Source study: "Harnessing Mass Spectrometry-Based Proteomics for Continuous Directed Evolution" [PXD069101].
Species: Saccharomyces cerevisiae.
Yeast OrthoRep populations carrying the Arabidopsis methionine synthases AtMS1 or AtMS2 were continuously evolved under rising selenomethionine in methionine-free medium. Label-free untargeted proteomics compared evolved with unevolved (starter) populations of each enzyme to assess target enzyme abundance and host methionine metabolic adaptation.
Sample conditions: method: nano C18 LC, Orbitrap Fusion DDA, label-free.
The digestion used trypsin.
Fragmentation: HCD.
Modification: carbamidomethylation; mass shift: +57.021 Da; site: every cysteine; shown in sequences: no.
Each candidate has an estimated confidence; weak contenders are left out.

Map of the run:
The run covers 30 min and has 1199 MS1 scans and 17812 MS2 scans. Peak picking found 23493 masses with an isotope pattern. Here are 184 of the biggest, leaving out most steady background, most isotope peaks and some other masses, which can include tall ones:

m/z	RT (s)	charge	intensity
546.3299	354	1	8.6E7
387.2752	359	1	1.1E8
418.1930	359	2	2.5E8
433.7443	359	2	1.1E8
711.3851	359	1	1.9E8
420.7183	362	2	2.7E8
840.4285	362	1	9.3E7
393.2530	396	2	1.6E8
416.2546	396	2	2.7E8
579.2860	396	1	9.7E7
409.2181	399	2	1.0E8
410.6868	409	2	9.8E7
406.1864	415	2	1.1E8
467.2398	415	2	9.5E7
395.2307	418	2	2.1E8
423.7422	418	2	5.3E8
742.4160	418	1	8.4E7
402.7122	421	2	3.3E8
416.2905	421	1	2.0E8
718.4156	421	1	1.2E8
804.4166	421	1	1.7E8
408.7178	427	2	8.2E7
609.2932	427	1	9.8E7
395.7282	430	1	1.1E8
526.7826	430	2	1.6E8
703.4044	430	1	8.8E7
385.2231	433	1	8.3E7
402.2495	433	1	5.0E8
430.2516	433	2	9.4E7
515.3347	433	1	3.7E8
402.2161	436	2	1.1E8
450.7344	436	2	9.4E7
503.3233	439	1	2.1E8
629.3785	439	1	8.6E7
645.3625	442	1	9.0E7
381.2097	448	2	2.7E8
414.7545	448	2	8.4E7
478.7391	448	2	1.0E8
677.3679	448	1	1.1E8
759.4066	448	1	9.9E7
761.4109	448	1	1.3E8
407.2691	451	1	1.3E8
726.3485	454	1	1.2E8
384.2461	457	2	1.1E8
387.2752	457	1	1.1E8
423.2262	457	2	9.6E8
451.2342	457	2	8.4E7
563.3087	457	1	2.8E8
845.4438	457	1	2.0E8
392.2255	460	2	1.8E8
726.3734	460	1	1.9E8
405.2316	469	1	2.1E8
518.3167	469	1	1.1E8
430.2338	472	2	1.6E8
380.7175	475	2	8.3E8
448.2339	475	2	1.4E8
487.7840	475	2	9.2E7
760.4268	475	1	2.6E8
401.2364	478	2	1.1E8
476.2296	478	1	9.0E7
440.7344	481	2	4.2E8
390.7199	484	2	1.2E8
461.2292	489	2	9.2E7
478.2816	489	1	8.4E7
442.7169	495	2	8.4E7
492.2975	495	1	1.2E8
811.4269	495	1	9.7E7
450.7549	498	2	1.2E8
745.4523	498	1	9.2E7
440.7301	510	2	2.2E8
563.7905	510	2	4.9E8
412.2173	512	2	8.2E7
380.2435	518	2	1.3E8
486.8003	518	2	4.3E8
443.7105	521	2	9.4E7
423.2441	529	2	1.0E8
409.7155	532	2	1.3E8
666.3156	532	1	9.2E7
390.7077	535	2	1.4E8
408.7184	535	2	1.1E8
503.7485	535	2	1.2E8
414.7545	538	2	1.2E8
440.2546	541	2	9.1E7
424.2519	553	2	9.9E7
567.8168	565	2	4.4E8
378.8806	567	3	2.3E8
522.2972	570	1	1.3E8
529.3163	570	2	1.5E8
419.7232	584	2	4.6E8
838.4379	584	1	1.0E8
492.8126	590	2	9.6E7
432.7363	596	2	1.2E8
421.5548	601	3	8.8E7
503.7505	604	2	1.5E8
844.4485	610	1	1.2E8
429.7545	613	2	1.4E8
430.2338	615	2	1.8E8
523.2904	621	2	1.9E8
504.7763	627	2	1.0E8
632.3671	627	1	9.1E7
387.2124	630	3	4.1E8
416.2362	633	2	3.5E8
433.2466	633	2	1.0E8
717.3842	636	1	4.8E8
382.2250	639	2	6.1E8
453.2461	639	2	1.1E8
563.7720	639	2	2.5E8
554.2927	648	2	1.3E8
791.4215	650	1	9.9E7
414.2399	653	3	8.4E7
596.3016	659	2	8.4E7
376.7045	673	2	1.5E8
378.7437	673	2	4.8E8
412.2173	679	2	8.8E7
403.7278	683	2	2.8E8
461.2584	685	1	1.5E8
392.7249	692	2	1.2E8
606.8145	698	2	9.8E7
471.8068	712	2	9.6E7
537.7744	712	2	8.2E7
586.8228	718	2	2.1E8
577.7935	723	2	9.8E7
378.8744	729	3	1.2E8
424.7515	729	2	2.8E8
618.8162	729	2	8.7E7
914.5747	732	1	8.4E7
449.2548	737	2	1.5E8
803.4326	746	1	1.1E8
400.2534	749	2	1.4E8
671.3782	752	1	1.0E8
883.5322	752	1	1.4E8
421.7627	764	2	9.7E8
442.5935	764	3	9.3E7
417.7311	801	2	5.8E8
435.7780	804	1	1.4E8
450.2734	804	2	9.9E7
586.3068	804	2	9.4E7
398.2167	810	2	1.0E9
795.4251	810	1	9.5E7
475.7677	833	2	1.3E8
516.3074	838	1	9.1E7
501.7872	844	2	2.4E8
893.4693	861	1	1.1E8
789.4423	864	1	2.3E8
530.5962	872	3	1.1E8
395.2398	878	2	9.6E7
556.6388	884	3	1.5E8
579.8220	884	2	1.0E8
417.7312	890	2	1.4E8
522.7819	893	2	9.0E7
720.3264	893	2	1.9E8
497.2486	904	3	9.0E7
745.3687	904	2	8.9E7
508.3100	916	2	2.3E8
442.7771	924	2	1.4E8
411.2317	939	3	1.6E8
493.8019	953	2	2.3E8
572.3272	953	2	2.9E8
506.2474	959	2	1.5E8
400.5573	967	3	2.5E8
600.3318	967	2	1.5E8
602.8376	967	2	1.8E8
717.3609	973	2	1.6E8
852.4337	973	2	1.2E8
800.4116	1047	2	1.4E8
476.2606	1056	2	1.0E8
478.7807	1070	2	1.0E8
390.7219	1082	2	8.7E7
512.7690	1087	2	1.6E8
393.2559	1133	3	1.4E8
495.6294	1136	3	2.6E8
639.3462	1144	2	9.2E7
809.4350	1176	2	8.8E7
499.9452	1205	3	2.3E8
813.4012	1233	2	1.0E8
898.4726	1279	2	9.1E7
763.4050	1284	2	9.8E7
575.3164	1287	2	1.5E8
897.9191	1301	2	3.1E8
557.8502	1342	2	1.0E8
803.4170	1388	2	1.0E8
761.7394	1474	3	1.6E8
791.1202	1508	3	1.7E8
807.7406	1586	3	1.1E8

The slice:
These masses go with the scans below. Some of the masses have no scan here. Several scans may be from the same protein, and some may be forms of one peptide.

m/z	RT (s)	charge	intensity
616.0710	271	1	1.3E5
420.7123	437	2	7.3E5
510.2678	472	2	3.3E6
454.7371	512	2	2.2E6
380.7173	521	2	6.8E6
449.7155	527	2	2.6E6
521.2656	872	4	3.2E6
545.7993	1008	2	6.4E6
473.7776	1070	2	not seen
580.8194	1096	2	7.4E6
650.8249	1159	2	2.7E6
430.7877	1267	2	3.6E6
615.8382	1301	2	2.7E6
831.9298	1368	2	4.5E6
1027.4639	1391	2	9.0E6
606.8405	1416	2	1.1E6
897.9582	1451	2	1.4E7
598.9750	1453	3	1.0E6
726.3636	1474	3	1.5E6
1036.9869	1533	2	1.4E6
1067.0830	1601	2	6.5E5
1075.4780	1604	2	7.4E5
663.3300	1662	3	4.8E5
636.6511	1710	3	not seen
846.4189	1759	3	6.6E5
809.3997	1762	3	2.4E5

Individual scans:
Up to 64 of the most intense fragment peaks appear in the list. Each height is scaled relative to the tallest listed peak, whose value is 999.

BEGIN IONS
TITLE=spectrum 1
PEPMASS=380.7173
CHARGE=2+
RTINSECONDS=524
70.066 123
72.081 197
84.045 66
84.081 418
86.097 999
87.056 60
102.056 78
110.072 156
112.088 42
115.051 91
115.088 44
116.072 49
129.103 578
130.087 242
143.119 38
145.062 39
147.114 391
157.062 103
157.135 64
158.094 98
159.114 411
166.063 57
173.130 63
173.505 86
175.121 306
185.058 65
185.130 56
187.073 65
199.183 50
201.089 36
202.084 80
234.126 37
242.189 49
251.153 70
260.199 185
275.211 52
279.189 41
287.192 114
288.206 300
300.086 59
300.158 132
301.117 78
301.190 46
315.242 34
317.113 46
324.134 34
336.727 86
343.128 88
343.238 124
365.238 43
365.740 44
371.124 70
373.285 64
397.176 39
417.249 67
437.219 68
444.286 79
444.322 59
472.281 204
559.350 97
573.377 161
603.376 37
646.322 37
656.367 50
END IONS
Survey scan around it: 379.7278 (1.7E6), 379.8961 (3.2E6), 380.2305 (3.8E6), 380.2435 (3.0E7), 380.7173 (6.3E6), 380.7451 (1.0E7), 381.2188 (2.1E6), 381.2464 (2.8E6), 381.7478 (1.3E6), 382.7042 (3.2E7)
Possible sequences:
- SNDALIK (0.99)
Fragment assignments: 147.114 = y1, 260.199 = y2, 373.285 = y3, 444.322 = y4, 559.350 = y5, 202.084 = b2, 317.113 = b3, 129.103 = y1-H2O, 130.087 = y1-NH3, 242.189 = y2-H2O, 656.367 = y6-NH3, 185.058 = b2-NH3, 300.086 = b3-NH3, 371.124 = b4-NH3, 300.158 = int DAL, 301.117 = int NDA, 84.081 = K-NH3 immonium, 86.097 = L/I immonium, 87.056 = N immonium

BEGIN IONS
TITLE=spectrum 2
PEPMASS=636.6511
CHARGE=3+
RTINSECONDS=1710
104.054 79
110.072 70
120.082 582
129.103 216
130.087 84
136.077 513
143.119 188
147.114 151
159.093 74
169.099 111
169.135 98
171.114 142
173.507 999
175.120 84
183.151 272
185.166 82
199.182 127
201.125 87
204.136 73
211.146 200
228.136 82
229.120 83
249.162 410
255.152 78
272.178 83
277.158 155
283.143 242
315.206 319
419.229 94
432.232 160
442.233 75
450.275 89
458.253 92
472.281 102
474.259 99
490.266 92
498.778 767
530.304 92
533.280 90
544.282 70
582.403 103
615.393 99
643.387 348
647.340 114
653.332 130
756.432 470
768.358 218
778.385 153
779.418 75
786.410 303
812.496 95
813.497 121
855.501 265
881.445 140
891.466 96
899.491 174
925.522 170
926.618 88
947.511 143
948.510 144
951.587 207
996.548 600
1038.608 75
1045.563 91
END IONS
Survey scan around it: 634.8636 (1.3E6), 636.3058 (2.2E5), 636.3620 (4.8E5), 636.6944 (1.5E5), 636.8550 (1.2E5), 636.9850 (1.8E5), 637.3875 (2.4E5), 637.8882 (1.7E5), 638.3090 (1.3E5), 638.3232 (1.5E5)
Possible sequences:
- GLVYYTQAMIDYATNGK (0.99)
Fragment assignments: 147.114 = y1, 204.136 = y2, 419.229 = y4, 490.266 = y5, 653.332 = y6, 768.358 = y7, 881.445 = y8, 171.114 = b2, 129.103 = y1-H2O, 130.087 = y1-NH3, 143.119 = a2, 104.054 = M immonium, 136.077 = Y immonium

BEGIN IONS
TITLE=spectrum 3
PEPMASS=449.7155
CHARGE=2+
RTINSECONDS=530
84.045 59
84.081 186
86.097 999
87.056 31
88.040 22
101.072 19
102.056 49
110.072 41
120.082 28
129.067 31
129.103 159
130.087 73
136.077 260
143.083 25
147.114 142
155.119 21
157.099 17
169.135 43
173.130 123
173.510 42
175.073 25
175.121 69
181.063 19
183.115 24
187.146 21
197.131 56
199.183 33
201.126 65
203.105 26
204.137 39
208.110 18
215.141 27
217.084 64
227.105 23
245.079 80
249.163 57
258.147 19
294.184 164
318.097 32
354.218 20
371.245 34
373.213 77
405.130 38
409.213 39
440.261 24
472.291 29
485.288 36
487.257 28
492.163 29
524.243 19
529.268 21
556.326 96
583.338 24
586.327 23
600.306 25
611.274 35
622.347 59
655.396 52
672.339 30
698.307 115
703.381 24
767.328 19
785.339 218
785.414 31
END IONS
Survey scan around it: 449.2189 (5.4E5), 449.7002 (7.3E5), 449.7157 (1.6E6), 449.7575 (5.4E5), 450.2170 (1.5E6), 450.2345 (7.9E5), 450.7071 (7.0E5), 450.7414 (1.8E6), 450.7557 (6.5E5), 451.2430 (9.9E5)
Possible sequences:
- ISSSDDFK (0.99)
Fragment assignments: 147.114 = y1, 294.184 = y2, 409.213 = y3, 524.243 = y4, 611.274 = y5, 698.307 = y6, 785.339 = y7, 201.126 = b2, 129.103 = y1-H2O, 130.087 = y1-NH3, 767.328 = y7-H2O, 183.115 = b2-H2O, 173.130 = a2, 175.073 = int SS, 318.097 = int SDD, 405.130 = int SSDD, 84.081 = K-NH3 immonium, 86.097 = L/I immonium, 88.040 = D immonium, 120.082 = F immonium
Likely interfering peptide: KAEAEAYVNPEK, charge 3, m/z 450.24; its peaks: 373.213 = y3, 487.257 = y4, 529.268 = b5, 586.327 = y5, 600.306 = b6

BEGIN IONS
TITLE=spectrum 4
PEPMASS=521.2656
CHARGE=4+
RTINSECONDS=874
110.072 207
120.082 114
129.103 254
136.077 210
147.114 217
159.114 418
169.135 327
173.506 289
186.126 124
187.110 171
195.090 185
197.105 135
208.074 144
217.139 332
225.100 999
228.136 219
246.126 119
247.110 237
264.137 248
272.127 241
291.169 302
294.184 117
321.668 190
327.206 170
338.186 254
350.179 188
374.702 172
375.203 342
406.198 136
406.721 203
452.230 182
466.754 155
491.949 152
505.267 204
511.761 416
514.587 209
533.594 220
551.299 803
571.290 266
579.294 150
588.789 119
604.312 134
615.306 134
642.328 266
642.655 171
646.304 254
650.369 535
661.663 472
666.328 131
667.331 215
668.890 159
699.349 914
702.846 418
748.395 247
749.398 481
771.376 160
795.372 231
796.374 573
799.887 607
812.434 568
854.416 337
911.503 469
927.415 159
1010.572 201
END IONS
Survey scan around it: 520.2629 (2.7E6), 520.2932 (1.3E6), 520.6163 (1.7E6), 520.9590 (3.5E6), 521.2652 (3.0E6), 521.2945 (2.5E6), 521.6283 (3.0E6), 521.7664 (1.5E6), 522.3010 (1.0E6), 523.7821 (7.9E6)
Possible sequences:
- VGDVLGHLDEDTATSSGRPR (0.99)
Fragment assignments: 466.754 = y9²⁺, 588.789 = y11²⁺, 646.304 = y12²⁺, 702.846 = y13²⁺, 771.376 = y14²⁺, 514.587 = y14³⁺, 799.887 = y15²⁺, 533.594 = y15³⁺, 571.290 = y16³⁺, 604.312 = y17³⁺, 642.655 = y18³⁺, 661.663 = y19³⁺, 272.127 = b3, 129.103 = a2, 110.072 = H immonium

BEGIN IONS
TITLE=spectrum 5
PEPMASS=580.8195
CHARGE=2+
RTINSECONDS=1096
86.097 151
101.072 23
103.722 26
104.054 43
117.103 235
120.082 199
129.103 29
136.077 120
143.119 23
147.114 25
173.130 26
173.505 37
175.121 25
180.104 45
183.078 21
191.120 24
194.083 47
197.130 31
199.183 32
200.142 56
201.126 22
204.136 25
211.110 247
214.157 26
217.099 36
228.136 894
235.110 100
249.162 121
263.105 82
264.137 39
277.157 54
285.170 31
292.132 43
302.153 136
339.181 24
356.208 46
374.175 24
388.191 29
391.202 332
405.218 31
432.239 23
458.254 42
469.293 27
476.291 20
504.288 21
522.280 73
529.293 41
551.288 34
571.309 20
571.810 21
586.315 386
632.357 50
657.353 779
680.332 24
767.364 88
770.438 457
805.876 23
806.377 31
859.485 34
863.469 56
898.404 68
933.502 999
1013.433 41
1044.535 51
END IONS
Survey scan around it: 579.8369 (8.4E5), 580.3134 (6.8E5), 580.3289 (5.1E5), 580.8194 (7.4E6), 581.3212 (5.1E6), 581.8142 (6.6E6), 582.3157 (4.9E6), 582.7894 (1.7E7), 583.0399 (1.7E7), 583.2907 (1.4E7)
Possible sequences:
- VQYIAGARPW (0.99)
Fragment assignments: 302.153 = y2, 458.254 = y3, 529.293 = y4, 586.315 = y5, 657.353 = y6, 770.438 = y7, 933.502 = y8, 228.136 = b2, 391.202 = b3, 504.288 = b4, 859.485 = b8, 1044.535 = y9-NH3, 211.110 = b2-NH3, 374.175 = b3-NH3, 200.142 = a2, 476.291 = a4, 571.810 = parent-H2O²⁺, 249.162 = int YI-CO, 264.137 = int QY-CO, 277.157 = int YI, 285.170 = int GAR, 292.132 = int QY, 356.208 = int AGAR, 405.218 = int QYI, 86.097 = L/I immonium, 101.072 = Q immonium, 136.077 = Y immonium

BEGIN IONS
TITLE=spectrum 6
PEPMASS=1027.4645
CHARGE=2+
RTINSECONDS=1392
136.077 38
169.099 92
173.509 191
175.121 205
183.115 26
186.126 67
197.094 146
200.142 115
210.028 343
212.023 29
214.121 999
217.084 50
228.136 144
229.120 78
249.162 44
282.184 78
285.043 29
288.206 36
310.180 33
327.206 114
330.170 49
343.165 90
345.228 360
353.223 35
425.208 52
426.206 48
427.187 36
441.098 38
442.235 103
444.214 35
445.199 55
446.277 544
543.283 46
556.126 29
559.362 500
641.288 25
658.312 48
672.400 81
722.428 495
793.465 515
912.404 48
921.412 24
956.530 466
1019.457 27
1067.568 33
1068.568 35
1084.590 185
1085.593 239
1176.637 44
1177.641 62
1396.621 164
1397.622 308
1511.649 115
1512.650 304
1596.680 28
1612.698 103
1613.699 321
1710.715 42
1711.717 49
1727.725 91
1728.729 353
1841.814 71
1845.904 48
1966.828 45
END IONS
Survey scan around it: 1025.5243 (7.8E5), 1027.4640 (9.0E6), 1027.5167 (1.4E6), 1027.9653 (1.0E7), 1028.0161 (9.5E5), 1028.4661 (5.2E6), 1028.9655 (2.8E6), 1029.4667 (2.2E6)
Possible sequences: no reliable match

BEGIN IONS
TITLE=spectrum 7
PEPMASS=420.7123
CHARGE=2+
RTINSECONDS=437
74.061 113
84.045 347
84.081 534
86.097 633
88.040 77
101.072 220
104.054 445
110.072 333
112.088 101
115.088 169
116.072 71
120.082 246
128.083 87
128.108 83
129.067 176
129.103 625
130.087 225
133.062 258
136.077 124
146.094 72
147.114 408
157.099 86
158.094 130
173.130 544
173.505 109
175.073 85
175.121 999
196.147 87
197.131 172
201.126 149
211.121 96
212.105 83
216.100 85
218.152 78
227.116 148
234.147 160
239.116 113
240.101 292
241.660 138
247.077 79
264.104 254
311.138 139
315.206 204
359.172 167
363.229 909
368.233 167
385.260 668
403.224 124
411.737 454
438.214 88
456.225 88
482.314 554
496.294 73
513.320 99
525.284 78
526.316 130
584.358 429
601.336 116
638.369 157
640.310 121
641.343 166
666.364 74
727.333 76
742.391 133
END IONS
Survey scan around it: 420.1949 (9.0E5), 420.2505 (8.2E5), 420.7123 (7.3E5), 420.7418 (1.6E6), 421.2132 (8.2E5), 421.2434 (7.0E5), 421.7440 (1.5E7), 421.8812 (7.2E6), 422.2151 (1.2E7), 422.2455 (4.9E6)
Possible sequences:
- ISQYDSK (0.85)
- something else (0.15)
Fragment assignments: 147.114 = y1, 234.147 = y2, 727.333 = y6, 201.126 = b2, 129.103 = y1-H2O, 130.087 = y1-NH3, 173.130 = a2, 84.045 = Q-NH3 immonium, 84.081 = K-NH3 immonium, 86.097 = L/I immonium, 88.040 = D immonium, 101.072 = Q immonium, 136.077 = Y immonium

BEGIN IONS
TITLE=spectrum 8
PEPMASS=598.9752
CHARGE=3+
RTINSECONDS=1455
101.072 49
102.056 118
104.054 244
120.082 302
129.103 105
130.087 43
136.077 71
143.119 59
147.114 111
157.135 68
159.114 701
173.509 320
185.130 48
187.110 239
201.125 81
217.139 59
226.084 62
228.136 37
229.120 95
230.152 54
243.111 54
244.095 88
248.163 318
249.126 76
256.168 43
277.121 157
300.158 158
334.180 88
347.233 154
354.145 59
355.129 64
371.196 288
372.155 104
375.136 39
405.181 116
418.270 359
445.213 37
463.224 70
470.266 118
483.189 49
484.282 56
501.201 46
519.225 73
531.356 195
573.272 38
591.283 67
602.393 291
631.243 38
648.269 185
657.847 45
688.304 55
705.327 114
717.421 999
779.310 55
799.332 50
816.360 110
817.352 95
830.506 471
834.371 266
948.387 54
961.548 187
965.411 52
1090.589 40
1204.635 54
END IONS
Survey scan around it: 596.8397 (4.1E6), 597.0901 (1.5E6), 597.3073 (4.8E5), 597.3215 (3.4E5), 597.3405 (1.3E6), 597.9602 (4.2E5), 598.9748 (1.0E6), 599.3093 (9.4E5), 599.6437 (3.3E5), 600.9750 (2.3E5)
Possible sequences:
- SVFEQNEMIDAIAVTK (0.99)
Fragment assignments: 147.114 = y1, 248.163 = y2, 347.233 = y3, 418.270 = y4, 531.356 = y5, 602.393 = y6, 717.421 = y7, 830.506 = y8, 961.548 = y9, 1090.589 = y10, 1204.635 = y11, 187.110 = b2, 334.180 = b3, 463.224 = b4, 591.283 = b5, 705.327 = b6, 834.371 = b7, 965.411 = b8, 129.103 = y1-H2O, 130.087 = y1-NH3, 230.152 = y2-H2O, 201.125 = y4-NH3²⁺, 657.847 = y12-H2O²⁺, 445.213 = b4-H2O, 573.272 = b5-H2O, 688.304 = b6-NH3, 816.360 = b7-H2O, 817.352 = b7-NH3, 948.387 = b8-NH3, 159.114 = a2, 157.135 = int AI-CO, 185.130 = int AI, 226.084 = int NE-H2O, 229.120 = int ID, 243.111 = int QN, 244.095 = int NE, 249.126 = int FE-CO, 256.168 = int AIA, 277.121 = int FE, 300.158 = int IDA, 354.145 = int EQN-H2O, 371.196 = int DAIA, 372.155 = int EQN, 375.136 = int NEM, 405.181 = int FEQ, 501.201 = int EQNE, 519.225 = int FEQN, 101.072 = Q immonium, 102.056 = E immonium, 104.054 = M immonium, 120.082 = F immonium

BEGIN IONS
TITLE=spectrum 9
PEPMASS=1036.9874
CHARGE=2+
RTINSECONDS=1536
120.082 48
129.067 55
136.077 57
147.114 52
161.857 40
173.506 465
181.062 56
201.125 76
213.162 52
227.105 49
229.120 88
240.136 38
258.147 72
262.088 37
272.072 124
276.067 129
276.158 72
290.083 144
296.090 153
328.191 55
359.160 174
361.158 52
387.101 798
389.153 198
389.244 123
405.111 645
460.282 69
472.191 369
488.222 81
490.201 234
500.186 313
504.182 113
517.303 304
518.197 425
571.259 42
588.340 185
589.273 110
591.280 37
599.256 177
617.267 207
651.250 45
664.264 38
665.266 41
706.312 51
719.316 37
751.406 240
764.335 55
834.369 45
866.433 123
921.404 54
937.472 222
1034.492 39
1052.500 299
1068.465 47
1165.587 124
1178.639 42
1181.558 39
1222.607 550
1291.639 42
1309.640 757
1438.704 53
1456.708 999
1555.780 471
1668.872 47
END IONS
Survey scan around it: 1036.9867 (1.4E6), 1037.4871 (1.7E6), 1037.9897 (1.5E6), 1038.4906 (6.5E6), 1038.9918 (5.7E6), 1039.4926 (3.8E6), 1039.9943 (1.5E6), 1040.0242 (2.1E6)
Possible sequences:
- ECDIVFSGLDADYAGAIEK (0.99)
Fragment assignments: 147.114 = y1, 276.158 = y2, 389.244 = y3, 460.282 = y4, 517.303 = y5, 588.340 = y6, 751.406 = y7, 866.433 = y8, 937.472 = y9, 1052.500 = y10, 1165.587 = y11, 1222.607 = y12, 1309.640 = y13, 1456.708 = y14, 1555.780 = y15, 1668.872 = y16, 290.083 = b2, 405.111 = b3, 518.197 = b4, 617.267 = b5, 764.335 = b6, 258.147 = y2-H2O, 1034.492 = y10-H2O, 1291.639 = y13-H2O, 1438.704 = y14-H2O, 272.072 = b2-H2O, 387.101 = b3-H2O, 500.186 = b4-H2O, 599.256 = b5-H2O, 262.088 = a2, 490.201 = a4, 589.273 = a5, 129.067 = int AG, 201.125 = int DI-CO, 213.162 = int IV, 229.120 = int DI, 276.067 = int CD, 328.191 = int DIV, 389.153 = int CDI, 488.222 = int CDIV, 120.082 = F immonium, 136.077 = Y immonium

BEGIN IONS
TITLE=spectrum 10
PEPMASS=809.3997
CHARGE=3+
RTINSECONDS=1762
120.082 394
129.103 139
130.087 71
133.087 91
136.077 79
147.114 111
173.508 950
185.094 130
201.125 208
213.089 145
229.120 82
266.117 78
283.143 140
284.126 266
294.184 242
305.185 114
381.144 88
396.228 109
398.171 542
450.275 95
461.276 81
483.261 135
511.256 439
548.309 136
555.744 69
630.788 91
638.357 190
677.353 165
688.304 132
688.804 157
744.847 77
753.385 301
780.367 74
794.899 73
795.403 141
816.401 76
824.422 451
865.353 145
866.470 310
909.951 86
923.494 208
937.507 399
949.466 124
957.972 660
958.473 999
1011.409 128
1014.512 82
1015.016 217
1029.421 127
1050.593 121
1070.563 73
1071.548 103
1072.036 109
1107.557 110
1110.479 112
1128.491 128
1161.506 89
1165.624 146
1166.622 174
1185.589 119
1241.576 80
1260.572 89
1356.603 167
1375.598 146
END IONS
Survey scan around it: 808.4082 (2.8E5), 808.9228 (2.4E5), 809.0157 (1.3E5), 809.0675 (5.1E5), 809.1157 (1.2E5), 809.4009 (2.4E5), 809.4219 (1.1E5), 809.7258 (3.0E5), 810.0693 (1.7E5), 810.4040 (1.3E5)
Possible sequences:
- DIDGTHSDTSVLDFVFESGVGTK (0.90)
Fragment assignments: 147.114 = y1, 305.185 = y3, 461.276 = y5, 548.309 = y6, 677.353 = y7, 824.422 = y8, 923.494 = y9, 1070.563 = y10, 1185.589 = y11, 229.120 = b2, 1029.421 = b10, 1128.491 = b11, 1241.576 = b12, 1356.603 = b13, 129.103 = y1-H2O, 130.087 = y1-NH3, 1011.409 = b10-H2O, 1110.479 = b11-H2O, 555.744 = b11-H2O²⁺, 201.125 = a2, 120.082 = F immonium

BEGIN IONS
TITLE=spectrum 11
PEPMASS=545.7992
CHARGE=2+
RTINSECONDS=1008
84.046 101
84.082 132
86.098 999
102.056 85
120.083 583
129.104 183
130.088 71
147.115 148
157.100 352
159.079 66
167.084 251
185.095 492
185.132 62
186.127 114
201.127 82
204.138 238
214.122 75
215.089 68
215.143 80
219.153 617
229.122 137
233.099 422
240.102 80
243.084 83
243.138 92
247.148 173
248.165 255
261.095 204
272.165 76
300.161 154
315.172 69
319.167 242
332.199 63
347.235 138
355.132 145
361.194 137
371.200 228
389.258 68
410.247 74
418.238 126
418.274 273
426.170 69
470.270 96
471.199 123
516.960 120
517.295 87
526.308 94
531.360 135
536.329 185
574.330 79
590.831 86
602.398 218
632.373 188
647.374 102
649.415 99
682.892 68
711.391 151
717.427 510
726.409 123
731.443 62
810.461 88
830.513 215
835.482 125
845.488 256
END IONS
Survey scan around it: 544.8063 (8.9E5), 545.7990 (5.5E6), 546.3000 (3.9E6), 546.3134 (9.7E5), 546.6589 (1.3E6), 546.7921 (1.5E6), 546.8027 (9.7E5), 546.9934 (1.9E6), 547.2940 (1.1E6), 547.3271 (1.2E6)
Compared with scan 8, the neutral mass is about 704.32 Da lighter. Shared peaks include scan 8's y1, y2, y3, y4, y5, y6, y7 and y8. Shifted by that mass: scan 8's b8 to 261.095 (b2 here).
Possible sequences:
- EMIDAIAVTK (0.99)
Fragment assignments: 147.115 = y1, 248.165 = y2, 347.235 = y3, 418.274 = y4, 531.360 = y5, 602.398 = y6, 717.427 = y7, 830.513 = y8, 261.095 = b2, 129.104 = y1-H2O, 130.088 = y1-NH3, 243.084 = b2-H2O, 471.199 = b4-H2O, 102.056 = a1, 233.099 = a2, 272.165 = int AVT, 300.161 = int IDA, 371.200 = int DAIA, 84.046 = E-H2O immonium, 84.082 = K-NH3 immonium, 86.098 = L/I immonium

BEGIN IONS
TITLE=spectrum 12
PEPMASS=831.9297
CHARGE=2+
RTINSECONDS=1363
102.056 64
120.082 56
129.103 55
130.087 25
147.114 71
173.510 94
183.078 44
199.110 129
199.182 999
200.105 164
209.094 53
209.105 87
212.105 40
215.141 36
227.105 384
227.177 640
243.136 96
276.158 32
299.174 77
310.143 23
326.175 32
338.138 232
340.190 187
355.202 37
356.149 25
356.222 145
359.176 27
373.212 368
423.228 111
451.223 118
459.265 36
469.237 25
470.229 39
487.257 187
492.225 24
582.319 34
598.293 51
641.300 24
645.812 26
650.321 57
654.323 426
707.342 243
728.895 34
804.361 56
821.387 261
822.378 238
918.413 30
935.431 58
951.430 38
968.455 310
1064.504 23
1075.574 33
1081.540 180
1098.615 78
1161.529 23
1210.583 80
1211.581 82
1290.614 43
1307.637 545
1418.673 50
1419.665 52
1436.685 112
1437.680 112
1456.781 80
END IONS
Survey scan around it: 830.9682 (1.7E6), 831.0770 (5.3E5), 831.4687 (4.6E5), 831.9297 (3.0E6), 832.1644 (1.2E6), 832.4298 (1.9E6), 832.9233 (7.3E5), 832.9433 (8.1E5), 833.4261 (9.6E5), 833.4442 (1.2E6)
Possible sequences:
- LIEPELFNGYNPEK (0.99)
Fragment assignments: 147.114 = y1, 276.158 = y2, 373.212 = y3, 487.257 = y4, 650.321 = y5, 707.342 = y6, 821.387 = y7, 968.455 = y8, 1081.540 = y9, 1210.583 = y10, 1307.637 = y11, 654.323 = y11²⁺, 1436.685 = y12, 227.177 = b2, 356.222 = b3, 582.319 = b5, 129.103 = y1-H2O, 130.087 = y1-NH3, 355.202 = y3-H2O, 470.229 = y4-NH3, 804.361 = y7-NH3, 951.430 = y8-NH3, 1290.614 = y11-NH3, 645.812 = y11-NH3²⁺, 1418.673 = y12-H2O, 1419.665 = y12-NH3, 199.182 = a2, 199.110 = int EP-CO, 209.094 = int EP-H2O, 212.105 = int NP, 215.141 = int IE-CO, 227.105 = int EP, 243.136 = int IE, 338.138 = int EPE-H2O, 340.190 = int IEP, 356.149 = int EPE, 469.237 = int IEPE, 102.056 = E immonium, 120.082 = F immonium, 1211.581 = y10 iso1, 1437.680 = y12 iso1

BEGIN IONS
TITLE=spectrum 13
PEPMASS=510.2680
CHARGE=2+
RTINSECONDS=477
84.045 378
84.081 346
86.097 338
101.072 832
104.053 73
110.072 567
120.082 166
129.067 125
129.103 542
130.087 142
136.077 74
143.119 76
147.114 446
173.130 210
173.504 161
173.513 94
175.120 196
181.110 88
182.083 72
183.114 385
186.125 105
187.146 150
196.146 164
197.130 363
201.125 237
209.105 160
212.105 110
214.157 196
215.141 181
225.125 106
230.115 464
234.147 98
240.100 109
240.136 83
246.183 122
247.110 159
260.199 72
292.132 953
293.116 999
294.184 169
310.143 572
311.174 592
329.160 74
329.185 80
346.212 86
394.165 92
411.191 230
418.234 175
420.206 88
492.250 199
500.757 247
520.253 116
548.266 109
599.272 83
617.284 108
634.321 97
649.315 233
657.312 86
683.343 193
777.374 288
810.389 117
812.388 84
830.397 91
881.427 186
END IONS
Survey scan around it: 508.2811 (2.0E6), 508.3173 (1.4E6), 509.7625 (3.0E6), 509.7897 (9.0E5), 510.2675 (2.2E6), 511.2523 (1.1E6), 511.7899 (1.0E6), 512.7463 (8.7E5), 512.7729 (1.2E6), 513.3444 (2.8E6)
Possible sequences:
- NMLKDPSSK (0.90)
Fragment assignments: 147.114 = y1, 234.147 = y2, 418.234 = y4, 129.103 = y1-H2O, 130.087 = y1-NH3, 84.081 = K-NH3 immonium, 86.097 = L/I immonium, 104.053 = M immonium

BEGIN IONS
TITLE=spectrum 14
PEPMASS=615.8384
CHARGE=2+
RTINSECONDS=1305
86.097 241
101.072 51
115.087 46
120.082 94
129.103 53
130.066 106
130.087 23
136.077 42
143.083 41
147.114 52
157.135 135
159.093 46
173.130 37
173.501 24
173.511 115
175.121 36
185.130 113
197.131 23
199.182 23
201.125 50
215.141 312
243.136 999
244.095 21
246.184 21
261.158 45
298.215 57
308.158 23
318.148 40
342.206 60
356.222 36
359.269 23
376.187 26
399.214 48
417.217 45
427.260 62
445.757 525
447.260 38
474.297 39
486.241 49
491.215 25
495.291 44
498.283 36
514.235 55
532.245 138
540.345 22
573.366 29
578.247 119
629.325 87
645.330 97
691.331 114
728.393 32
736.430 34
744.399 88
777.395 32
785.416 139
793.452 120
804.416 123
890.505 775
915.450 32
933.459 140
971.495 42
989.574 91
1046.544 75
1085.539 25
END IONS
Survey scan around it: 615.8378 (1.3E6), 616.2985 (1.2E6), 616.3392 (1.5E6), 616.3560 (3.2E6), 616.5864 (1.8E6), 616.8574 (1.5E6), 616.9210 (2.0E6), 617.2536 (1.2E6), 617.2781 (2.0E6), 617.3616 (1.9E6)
Possible sequences:
- ALIELLSDDNK (0.99)
Fragment assignments: 147.114 = y1, 261.158 = y2, 376.187 = y3, 491.215 = y4, 578.247 = y5, 691.331 = y6, 804.416 = y7, 933.459 = y8, 1046.544 = y9, 185.130 = b2, 298.215 = b3, 427.260 = b4, 540.345 = b5, 129.103 = y1-H2O, 130.087 = y1-NH3, 915.450 = y8-H2O, 157.135 = a2, 356.222 = int LIE, 86.097 = L/I immonium

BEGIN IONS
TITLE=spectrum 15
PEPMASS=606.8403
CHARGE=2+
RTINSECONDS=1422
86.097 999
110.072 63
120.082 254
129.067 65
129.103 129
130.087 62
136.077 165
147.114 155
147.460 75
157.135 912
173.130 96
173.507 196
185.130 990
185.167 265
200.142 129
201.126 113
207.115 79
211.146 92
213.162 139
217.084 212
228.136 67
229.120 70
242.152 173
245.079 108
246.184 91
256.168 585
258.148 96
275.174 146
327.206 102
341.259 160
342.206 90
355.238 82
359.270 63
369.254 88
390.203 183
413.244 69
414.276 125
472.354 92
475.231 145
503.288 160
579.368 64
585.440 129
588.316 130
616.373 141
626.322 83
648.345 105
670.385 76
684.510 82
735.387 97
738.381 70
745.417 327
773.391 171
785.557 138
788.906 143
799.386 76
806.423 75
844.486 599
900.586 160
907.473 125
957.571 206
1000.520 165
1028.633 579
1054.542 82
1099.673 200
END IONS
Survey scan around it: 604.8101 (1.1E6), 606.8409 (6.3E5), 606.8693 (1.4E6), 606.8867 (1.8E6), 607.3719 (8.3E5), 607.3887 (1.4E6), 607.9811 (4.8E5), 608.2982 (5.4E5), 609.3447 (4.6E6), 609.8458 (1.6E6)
Possible sequences:
- LVNLFSSTGFK (0.99)
Fragment assignments: 147.114 = y1, 626.322 = y6, 773.391 = y7, 1000.520 = y9, 213.162 = b2, 327.206 = b3, 129.103 = y1-H2O, 130.087 = y1-NH3, 185.167 = a2, 86.097 = L/I immonium, 120.082 = F immonium
Likely interfering peptide: DETGLNHFTAFIENGR, charge 3, m/z 607.63; its peaks: 245.079 = b2, 475.231 = y4, 588.316 = y5, 735.387 = y6, 806.423 = y7, 907.473 = y8, 1054.542 = y9

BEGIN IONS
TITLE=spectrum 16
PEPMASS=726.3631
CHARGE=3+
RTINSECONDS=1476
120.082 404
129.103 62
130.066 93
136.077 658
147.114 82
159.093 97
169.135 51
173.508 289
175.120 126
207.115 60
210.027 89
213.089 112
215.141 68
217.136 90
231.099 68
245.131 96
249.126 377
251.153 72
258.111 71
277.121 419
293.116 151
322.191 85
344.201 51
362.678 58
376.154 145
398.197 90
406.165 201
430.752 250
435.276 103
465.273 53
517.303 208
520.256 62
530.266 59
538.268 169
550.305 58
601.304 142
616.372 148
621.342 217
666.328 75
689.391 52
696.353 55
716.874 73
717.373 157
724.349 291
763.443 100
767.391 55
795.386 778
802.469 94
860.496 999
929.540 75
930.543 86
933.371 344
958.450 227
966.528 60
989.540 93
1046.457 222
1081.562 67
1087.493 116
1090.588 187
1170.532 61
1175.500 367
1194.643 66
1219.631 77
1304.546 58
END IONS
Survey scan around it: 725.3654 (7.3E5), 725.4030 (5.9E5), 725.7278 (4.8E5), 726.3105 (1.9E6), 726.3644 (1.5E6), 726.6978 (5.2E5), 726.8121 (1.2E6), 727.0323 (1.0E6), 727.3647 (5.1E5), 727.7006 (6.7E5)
Possible sequences:
- HIDTAWAYETEPFVGEAIK (0.99)
Fragment assignments: 147.114 = y1, 517.303 = y5, 616.372 = y6, 763.443 = y7, 860.496 = y8, 430.752 = y8²⁺, 989.540 = y9, 1090.588 = y10, 1219.631 = y11, 251.153 = b2, 538.268 = b5, 724.349 = b6, 362.678 = b6²⁺, 795.386 = b7, 398.197 = b7²⁺, 958.450 = b8, 1087.493 = b9, 129.103 = y1-H2O, 520.256 = b5-H2O, 1170.532 = b10-H2O, 696.353 = a6, 767.391 = a7, 213.089 = int ET-H2O, 217.136 = int PF-CO, 231.099 = int ET, 245.131 = int PF, 258.111 = int GEA, 293.116 = int YE, 344.201 = int PFV, 530.266 = int PFVGE, 601.304 = int PFVGEA, 120.082 = F immonium, 136.077 = Y immonium, 159.093 = W immonium

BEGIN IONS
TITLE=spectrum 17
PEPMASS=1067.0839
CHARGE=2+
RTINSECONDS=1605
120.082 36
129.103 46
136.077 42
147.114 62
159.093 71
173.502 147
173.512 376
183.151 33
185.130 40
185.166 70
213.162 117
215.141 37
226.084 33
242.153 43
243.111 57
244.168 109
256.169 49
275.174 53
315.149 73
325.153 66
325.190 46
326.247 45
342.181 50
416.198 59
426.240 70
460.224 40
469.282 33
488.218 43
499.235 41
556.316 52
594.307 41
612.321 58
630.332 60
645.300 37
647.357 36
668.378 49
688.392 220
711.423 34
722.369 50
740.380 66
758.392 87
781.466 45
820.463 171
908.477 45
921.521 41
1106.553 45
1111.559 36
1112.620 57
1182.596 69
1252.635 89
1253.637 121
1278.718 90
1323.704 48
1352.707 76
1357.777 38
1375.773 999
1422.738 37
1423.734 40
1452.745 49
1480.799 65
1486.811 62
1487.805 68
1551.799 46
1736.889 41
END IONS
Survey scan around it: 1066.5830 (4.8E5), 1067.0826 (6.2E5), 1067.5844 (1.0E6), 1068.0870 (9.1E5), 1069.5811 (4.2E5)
Possible sequences:
- IAASTWQPPIFTPTYALQK (0.99)
Fragment assignments: 147.114 = y1, 275.174 = y2, 820.463 = y7, 921.521 = y8, 1278.718 = y11, 1375.773 = y12, 688.392 = y12²⁺, 185.130 = b2, 256.169 = b3, 630.332 = b6, 758.392 = b7, 129.103 = y1-H2O, 1357.777 = y12-H2O, 1486.811 = y13-NH3, 325.190 = b4-H2O, 426.240 = b5-H2O, 612.321 = b6-H2O, 740.380 = b7-H2O, 242.153 = int LQ, 315.149 = int WQ, 416.198 = int TWQ, 556.316 = int PPIFT, 120.082 = F immonium, 136.077 = Y immonium, 159.093 = W immonium, 1487.805 = y13-NH3 iso1

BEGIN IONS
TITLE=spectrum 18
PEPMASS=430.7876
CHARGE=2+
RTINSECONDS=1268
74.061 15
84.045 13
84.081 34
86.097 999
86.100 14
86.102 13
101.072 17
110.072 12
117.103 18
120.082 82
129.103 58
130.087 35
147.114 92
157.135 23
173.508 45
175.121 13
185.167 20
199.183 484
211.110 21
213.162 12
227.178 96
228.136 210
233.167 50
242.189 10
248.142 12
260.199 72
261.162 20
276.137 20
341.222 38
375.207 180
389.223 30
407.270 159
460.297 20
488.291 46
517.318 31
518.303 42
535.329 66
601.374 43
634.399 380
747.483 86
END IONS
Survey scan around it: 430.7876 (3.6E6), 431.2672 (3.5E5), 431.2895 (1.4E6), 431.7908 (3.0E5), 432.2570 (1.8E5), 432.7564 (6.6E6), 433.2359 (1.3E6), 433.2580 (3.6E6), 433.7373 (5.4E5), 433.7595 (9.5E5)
Possible sequences:
- LIVQFLK (0.99)
Fragment assignments: 147.114 = y1, 260.199 = y2, 407.270 = y3, 535.329 = y4, 634.399 = y5, 747.483 = y6, 227.178 = b2, 601.374 = b5, 129.103 = y1-H2O, 130.087 = y1-NH3, 242.189 = y2-H2O, 517.318 = y4-H2O, 518.303 = y4-NH3, 199.183 = a2, 185.167 = int IV-CO, 213.162 = int IV, 228.136 = int VQ, 233.167 = int FL-CO, 248.142 = int QF-CO, 261.162 = int FL, 276.137 = int QF, 341.222 = int IVQ, 375.207 = int VQF, 389.223 = int QFL, 488.291 = int IVQF, 84.045 = Q-NH3 immonium, 84.081 = K-NH3 immonium, 86.097 = L/I immonium, 101.072 = Q immonium, 120.082 = F immonium

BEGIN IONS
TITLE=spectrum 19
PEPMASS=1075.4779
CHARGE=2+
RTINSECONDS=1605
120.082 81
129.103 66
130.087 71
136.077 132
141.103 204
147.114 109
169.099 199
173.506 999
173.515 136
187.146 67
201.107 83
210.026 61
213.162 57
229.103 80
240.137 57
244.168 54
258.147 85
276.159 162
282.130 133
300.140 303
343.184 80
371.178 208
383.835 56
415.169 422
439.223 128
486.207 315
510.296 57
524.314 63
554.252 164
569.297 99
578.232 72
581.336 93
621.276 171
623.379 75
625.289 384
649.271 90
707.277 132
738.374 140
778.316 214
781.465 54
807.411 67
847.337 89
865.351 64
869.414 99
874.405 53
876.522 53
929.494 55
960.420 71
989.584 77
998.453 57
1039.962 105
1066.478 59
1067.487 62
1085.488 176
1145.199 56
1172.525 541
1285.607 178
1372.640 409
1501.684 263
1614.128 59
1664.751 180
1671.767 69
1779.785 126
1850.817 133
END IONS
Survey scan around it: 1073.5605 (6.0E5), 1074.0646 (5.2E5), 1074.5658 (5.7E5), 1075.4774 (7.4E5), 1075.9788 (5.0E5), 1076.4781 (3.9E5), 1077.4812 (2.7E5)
Possible sequences:
- APMADYESISSEMIADYEK (0.99)
Fragment assignments: 147.114 = y1, 276.159 = y2, 439.223 = y3, 554.252 = y4, 625.289 = y5, 738.374 = y6, 869.414 = y7, 998.453 = y8, 1085.488 = y9, 1172.525 = y10, 1285.607 = y11, 1372.640 = y12, 1501.684 = y13, 1664.751 = y14, 1779.785 = y15, 1850.817 = y16, 1039.962 = y18²⁺, 169.099 = b2, 300.140 = b3, 371.178 = b4, 486.207 = b5, 649.271 = b6, 778.316 = b7, 865.351 = b8, 129.103 = y1-H2O, 130.087 = y1-NH3, 258.147 = y2-H2O, 1067.487 = y9-H2O, 282.130 = b3-H2O, 847.337 = b8-H2O, 960.420 = b9-H2O, 141.103 = a2, 343.184 = a4, 621.276 = a6, 1066.478 = parent-H2O²⁺, 201.107 = int PM-CO, 229.103 = int PM, 415.169 = int PMAD, 578.232 = int PMADY, 707.277 = int PMADYE, 136.077 = Y immonium

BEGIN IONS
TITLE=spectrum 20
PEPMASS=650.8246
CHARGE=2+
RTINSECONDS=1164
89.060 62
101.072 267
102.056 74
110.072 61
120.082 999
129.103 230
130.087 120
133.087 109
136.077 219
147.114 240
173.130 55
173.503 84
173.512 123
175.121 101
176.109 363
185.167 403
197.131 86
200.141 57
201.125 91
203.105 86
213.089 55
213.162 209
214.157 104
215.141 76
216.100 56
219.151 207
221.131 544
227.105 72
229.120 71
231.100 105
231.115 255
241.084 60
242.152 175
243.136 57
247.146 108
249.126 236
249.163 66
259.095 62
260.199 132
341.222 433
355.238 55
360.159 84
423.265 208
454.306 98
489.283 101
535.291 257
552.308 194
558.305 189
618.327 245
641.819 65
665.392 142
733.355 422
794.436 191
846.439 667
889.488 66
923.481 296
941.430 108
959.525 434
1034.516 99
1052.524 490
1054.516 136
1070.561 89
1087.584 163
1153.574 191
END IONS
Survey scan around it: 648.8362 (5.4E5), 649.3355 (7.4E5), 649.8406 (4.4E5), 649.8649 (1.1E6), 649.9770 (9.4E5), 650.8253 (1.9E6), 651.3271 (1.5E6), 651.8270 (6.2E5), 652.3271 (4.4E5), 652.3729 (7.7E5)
Possible sequences:
- FTEEEIEYLK (0.99)
Fragment assignments: 147.114 = y1, 260.199 = y2, 423.265 = y3, 552.308 = y4, 665.392 = y5, 794.436 = y6, 923.481 = y7, 1052.524 = y8, 1153.574 = y9, 249.126 = b2, 129.103 = y1-H2O, 130.087 = y1-NH3, 1034.516 = y8-H2O, 231.115 = b2-H2O, 360.159 = b3-H2O, 221.131 = a2, 641.819 = parent-H2O²⁺, 102.056 = E immonium, 120.082 = F immonium, 136.077 = Y immonium

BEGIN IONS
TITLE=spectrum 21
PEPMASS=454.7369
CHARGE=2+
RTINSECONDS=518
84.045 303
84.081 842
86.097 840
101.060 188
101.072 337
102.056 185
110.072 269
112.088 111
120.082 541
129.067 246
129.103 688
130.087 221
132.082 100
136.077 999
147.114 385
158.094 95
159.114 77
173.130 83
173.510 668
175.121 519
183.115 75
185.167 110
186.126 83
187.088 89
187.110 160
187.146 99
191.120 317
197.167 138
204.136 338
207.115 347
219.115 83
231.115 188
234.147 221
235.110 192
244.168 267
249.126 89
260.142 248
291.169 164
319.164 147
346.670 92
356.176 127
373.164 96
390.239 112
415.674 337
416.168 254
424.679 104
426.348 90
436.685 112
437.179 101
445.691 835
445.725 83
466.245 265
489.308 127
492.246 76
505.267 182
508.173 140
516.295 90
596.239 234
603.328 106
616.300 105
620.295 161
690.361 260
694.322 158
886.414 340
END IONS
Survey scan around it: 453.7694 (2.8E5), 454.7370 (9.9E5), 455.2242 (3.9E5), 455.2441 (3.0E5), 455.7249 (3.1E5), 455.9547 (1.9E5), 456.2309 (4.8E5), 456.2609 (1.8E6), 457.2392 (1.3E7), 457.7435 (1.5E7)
Possible sequences:
- AFSSGVANR (0.85)
- something else (0.15)
Fragment assignments: 175.121 = y1, 516.295 = y5, 603.328 = y6, 690.361 = y7, 219.115 = b2, 158.094 = y1-NH3, 191.120 = a2, 112.088 = R-NH3 immonium, 120.082 = F immonium

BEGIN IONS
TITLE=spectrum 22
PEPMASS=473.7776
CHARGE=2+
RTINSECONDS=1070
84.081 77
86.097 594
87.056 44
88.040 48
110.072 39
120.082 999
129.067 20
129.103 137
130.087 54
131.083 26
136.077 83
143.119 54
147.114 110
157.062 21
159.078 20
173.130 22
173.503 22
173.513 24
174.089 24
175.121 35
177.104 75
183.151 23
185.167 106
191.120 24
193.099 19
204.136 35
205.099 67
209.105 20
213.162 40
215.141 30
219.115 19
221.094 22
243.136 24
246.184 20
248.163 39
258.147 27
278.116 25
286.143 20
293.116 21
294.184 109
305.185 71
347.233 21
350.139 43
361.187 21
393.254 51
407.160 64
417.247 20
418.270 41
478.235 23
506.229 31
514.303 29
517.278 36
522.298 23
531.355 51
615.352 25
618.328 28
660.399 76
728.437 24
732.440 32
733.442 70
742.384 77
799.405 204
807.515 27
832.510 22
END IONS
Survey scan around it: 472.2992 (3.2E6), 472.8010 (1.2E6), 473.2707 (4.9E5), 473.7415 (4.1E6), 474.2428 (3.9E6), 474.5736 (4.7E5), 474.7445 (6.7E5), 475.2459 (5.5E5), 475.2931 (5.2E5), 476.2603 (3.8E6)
Possible sequences:
- NGLMLASIK (0.99)
Fragment assignments: 147.114 = y1, 347.233 = y3, 418.270 = y4, 531.355 = y5, 832.510 = y8, 129.103 = y1-H2O, 130.087 = y1-NH3, 87.056 = a1, 84.081 = K-NH3 immonium, 86.097 = L/I immonium
Likely interfering peptide: FGGYEVFK, charge 2, m/z 473.74; its peaks: 205.099 = b2, 294.184 = y2, 393.254 = y3, 522.298 = y4, 742.384 = y6, 799.405 = y7

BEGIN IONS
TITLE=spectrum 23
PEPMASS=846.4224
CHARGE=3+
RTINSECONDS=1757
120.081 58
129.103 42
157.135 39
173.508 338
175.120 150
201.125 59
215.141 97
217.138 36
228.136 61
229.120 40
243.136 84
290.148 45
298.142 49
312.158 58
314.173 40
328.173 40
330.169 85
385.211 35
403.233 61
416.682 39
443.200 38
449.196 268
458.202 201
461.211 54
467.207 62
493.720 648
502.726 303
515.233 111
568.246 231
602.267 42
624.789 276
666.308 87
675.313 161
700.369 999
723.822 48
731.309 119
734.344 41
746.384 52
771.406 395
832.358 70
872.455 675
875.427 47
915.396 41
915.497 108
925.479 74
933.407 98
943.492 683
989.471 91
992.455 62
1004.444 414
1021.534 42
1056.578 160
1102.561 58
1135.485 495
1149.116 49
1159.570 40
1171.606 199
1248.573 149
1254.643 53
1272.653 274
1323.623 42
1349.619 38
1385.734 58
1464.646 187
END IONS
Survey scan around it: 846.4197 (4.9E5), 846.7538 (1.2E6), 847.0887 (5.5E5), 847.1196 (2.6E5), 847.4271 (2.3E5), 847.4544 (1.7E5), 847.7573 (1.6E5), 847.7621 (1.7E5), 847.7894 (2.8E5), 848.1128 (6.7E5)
Possible sequences:
- MSANISETTAMITDIANAPAEIDR at M+2 (0.30)
- something else (0.70)
Fragment assignments: 175.120 = y1, 290.148 = y2, 403.233 = y3, 700.369 = y6, 771.406 = y7

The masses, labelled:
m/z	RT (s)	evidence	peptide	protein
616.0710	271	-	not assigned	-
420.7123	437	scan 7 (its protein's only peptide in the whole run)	ISQYDSK	COQ6 (rests on one peptide)
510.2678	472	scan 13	NMLKDPSSK	LEU4
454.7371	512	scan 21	AFSSGVANR	GLN1
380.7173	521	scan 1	SNDALIK	FAS2
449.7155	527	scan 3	ISSSDDFK	TMT1
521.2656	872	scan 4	VGDVLGHLDEDTATSSGRPR	RSP5
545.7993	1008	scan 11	EMIDAIAVTK	RPL3
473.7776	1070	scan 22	NGLMLASIK	YHI9
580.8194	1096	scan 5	VQYIAGARPW	GDH1
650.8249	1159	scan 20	FTEEEIEYLK	NPT1
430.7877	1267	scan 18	LIVQFLK	MET2
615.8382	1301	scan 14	ALIELLSDDNK	ENT3
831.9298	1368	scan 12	LIEPELFNGYNPEK	FAS2
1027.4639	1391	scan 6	not assigned	-
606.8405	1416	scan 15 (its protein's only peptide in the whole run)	LVNLFSSTGFK	SRB2 (rests on one peptide)
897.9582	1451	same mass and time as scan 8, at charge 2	SVFEQNEMIDAIAVTK	RPL3
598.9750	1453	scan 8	SVFEQNEMIDAIAVTK	RPL3
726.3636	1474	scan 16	HIDTAWAYETEPFVGEAIK	ARA1
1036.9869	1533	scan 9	ECDIVFSGLDADYAGAIEK	HOM2
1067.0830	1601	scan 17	IAASTWQPPIFTPTYALQK	BIO4
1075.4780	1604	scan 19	APMADYESISSEMIADYEK	YHI9
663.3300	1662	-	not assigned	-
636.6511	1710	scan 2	GLVYYTQAMIDYATNGK	GDH1 (or a close relative)
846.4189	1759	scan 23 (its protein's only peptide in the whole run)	MSANISETTAMITDIANAPAEIDR at M+2 (only a guess)	PDC5, if the peptide is right (rests on one peptide)
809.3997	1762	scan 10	DIDGTHSDTSVLDFVFESGVGTK	YEF3

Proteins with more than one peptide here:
- Scans 1 and 12: 2 peptides of Fatty acid synthase subunit alpha (FAS2, P19097). These scans cover residues 443-449 and 1105-1118 of its 1887 residues.
- Scans 2 and 5: 2 peptides of NADP-specific glutamate dehydrogenase 1 (GDH1, P07262). These scans cover residues 196-212 and 292-301 of its 454 residues. 1 of the peptides could also come from a close relative.
- Scans 8 and 11: 2 peptides of Large ribosomal subunit protein uL3 (RPL3, P14126). These scans cover residues 207-222 of its 387 residues.
- Scans 19 and 22: 2 peptides of Uncharacterized isomerase YHI9 (YHI9, P38765). These scans cover residues 125-143 and 261-269 of its 294 residues.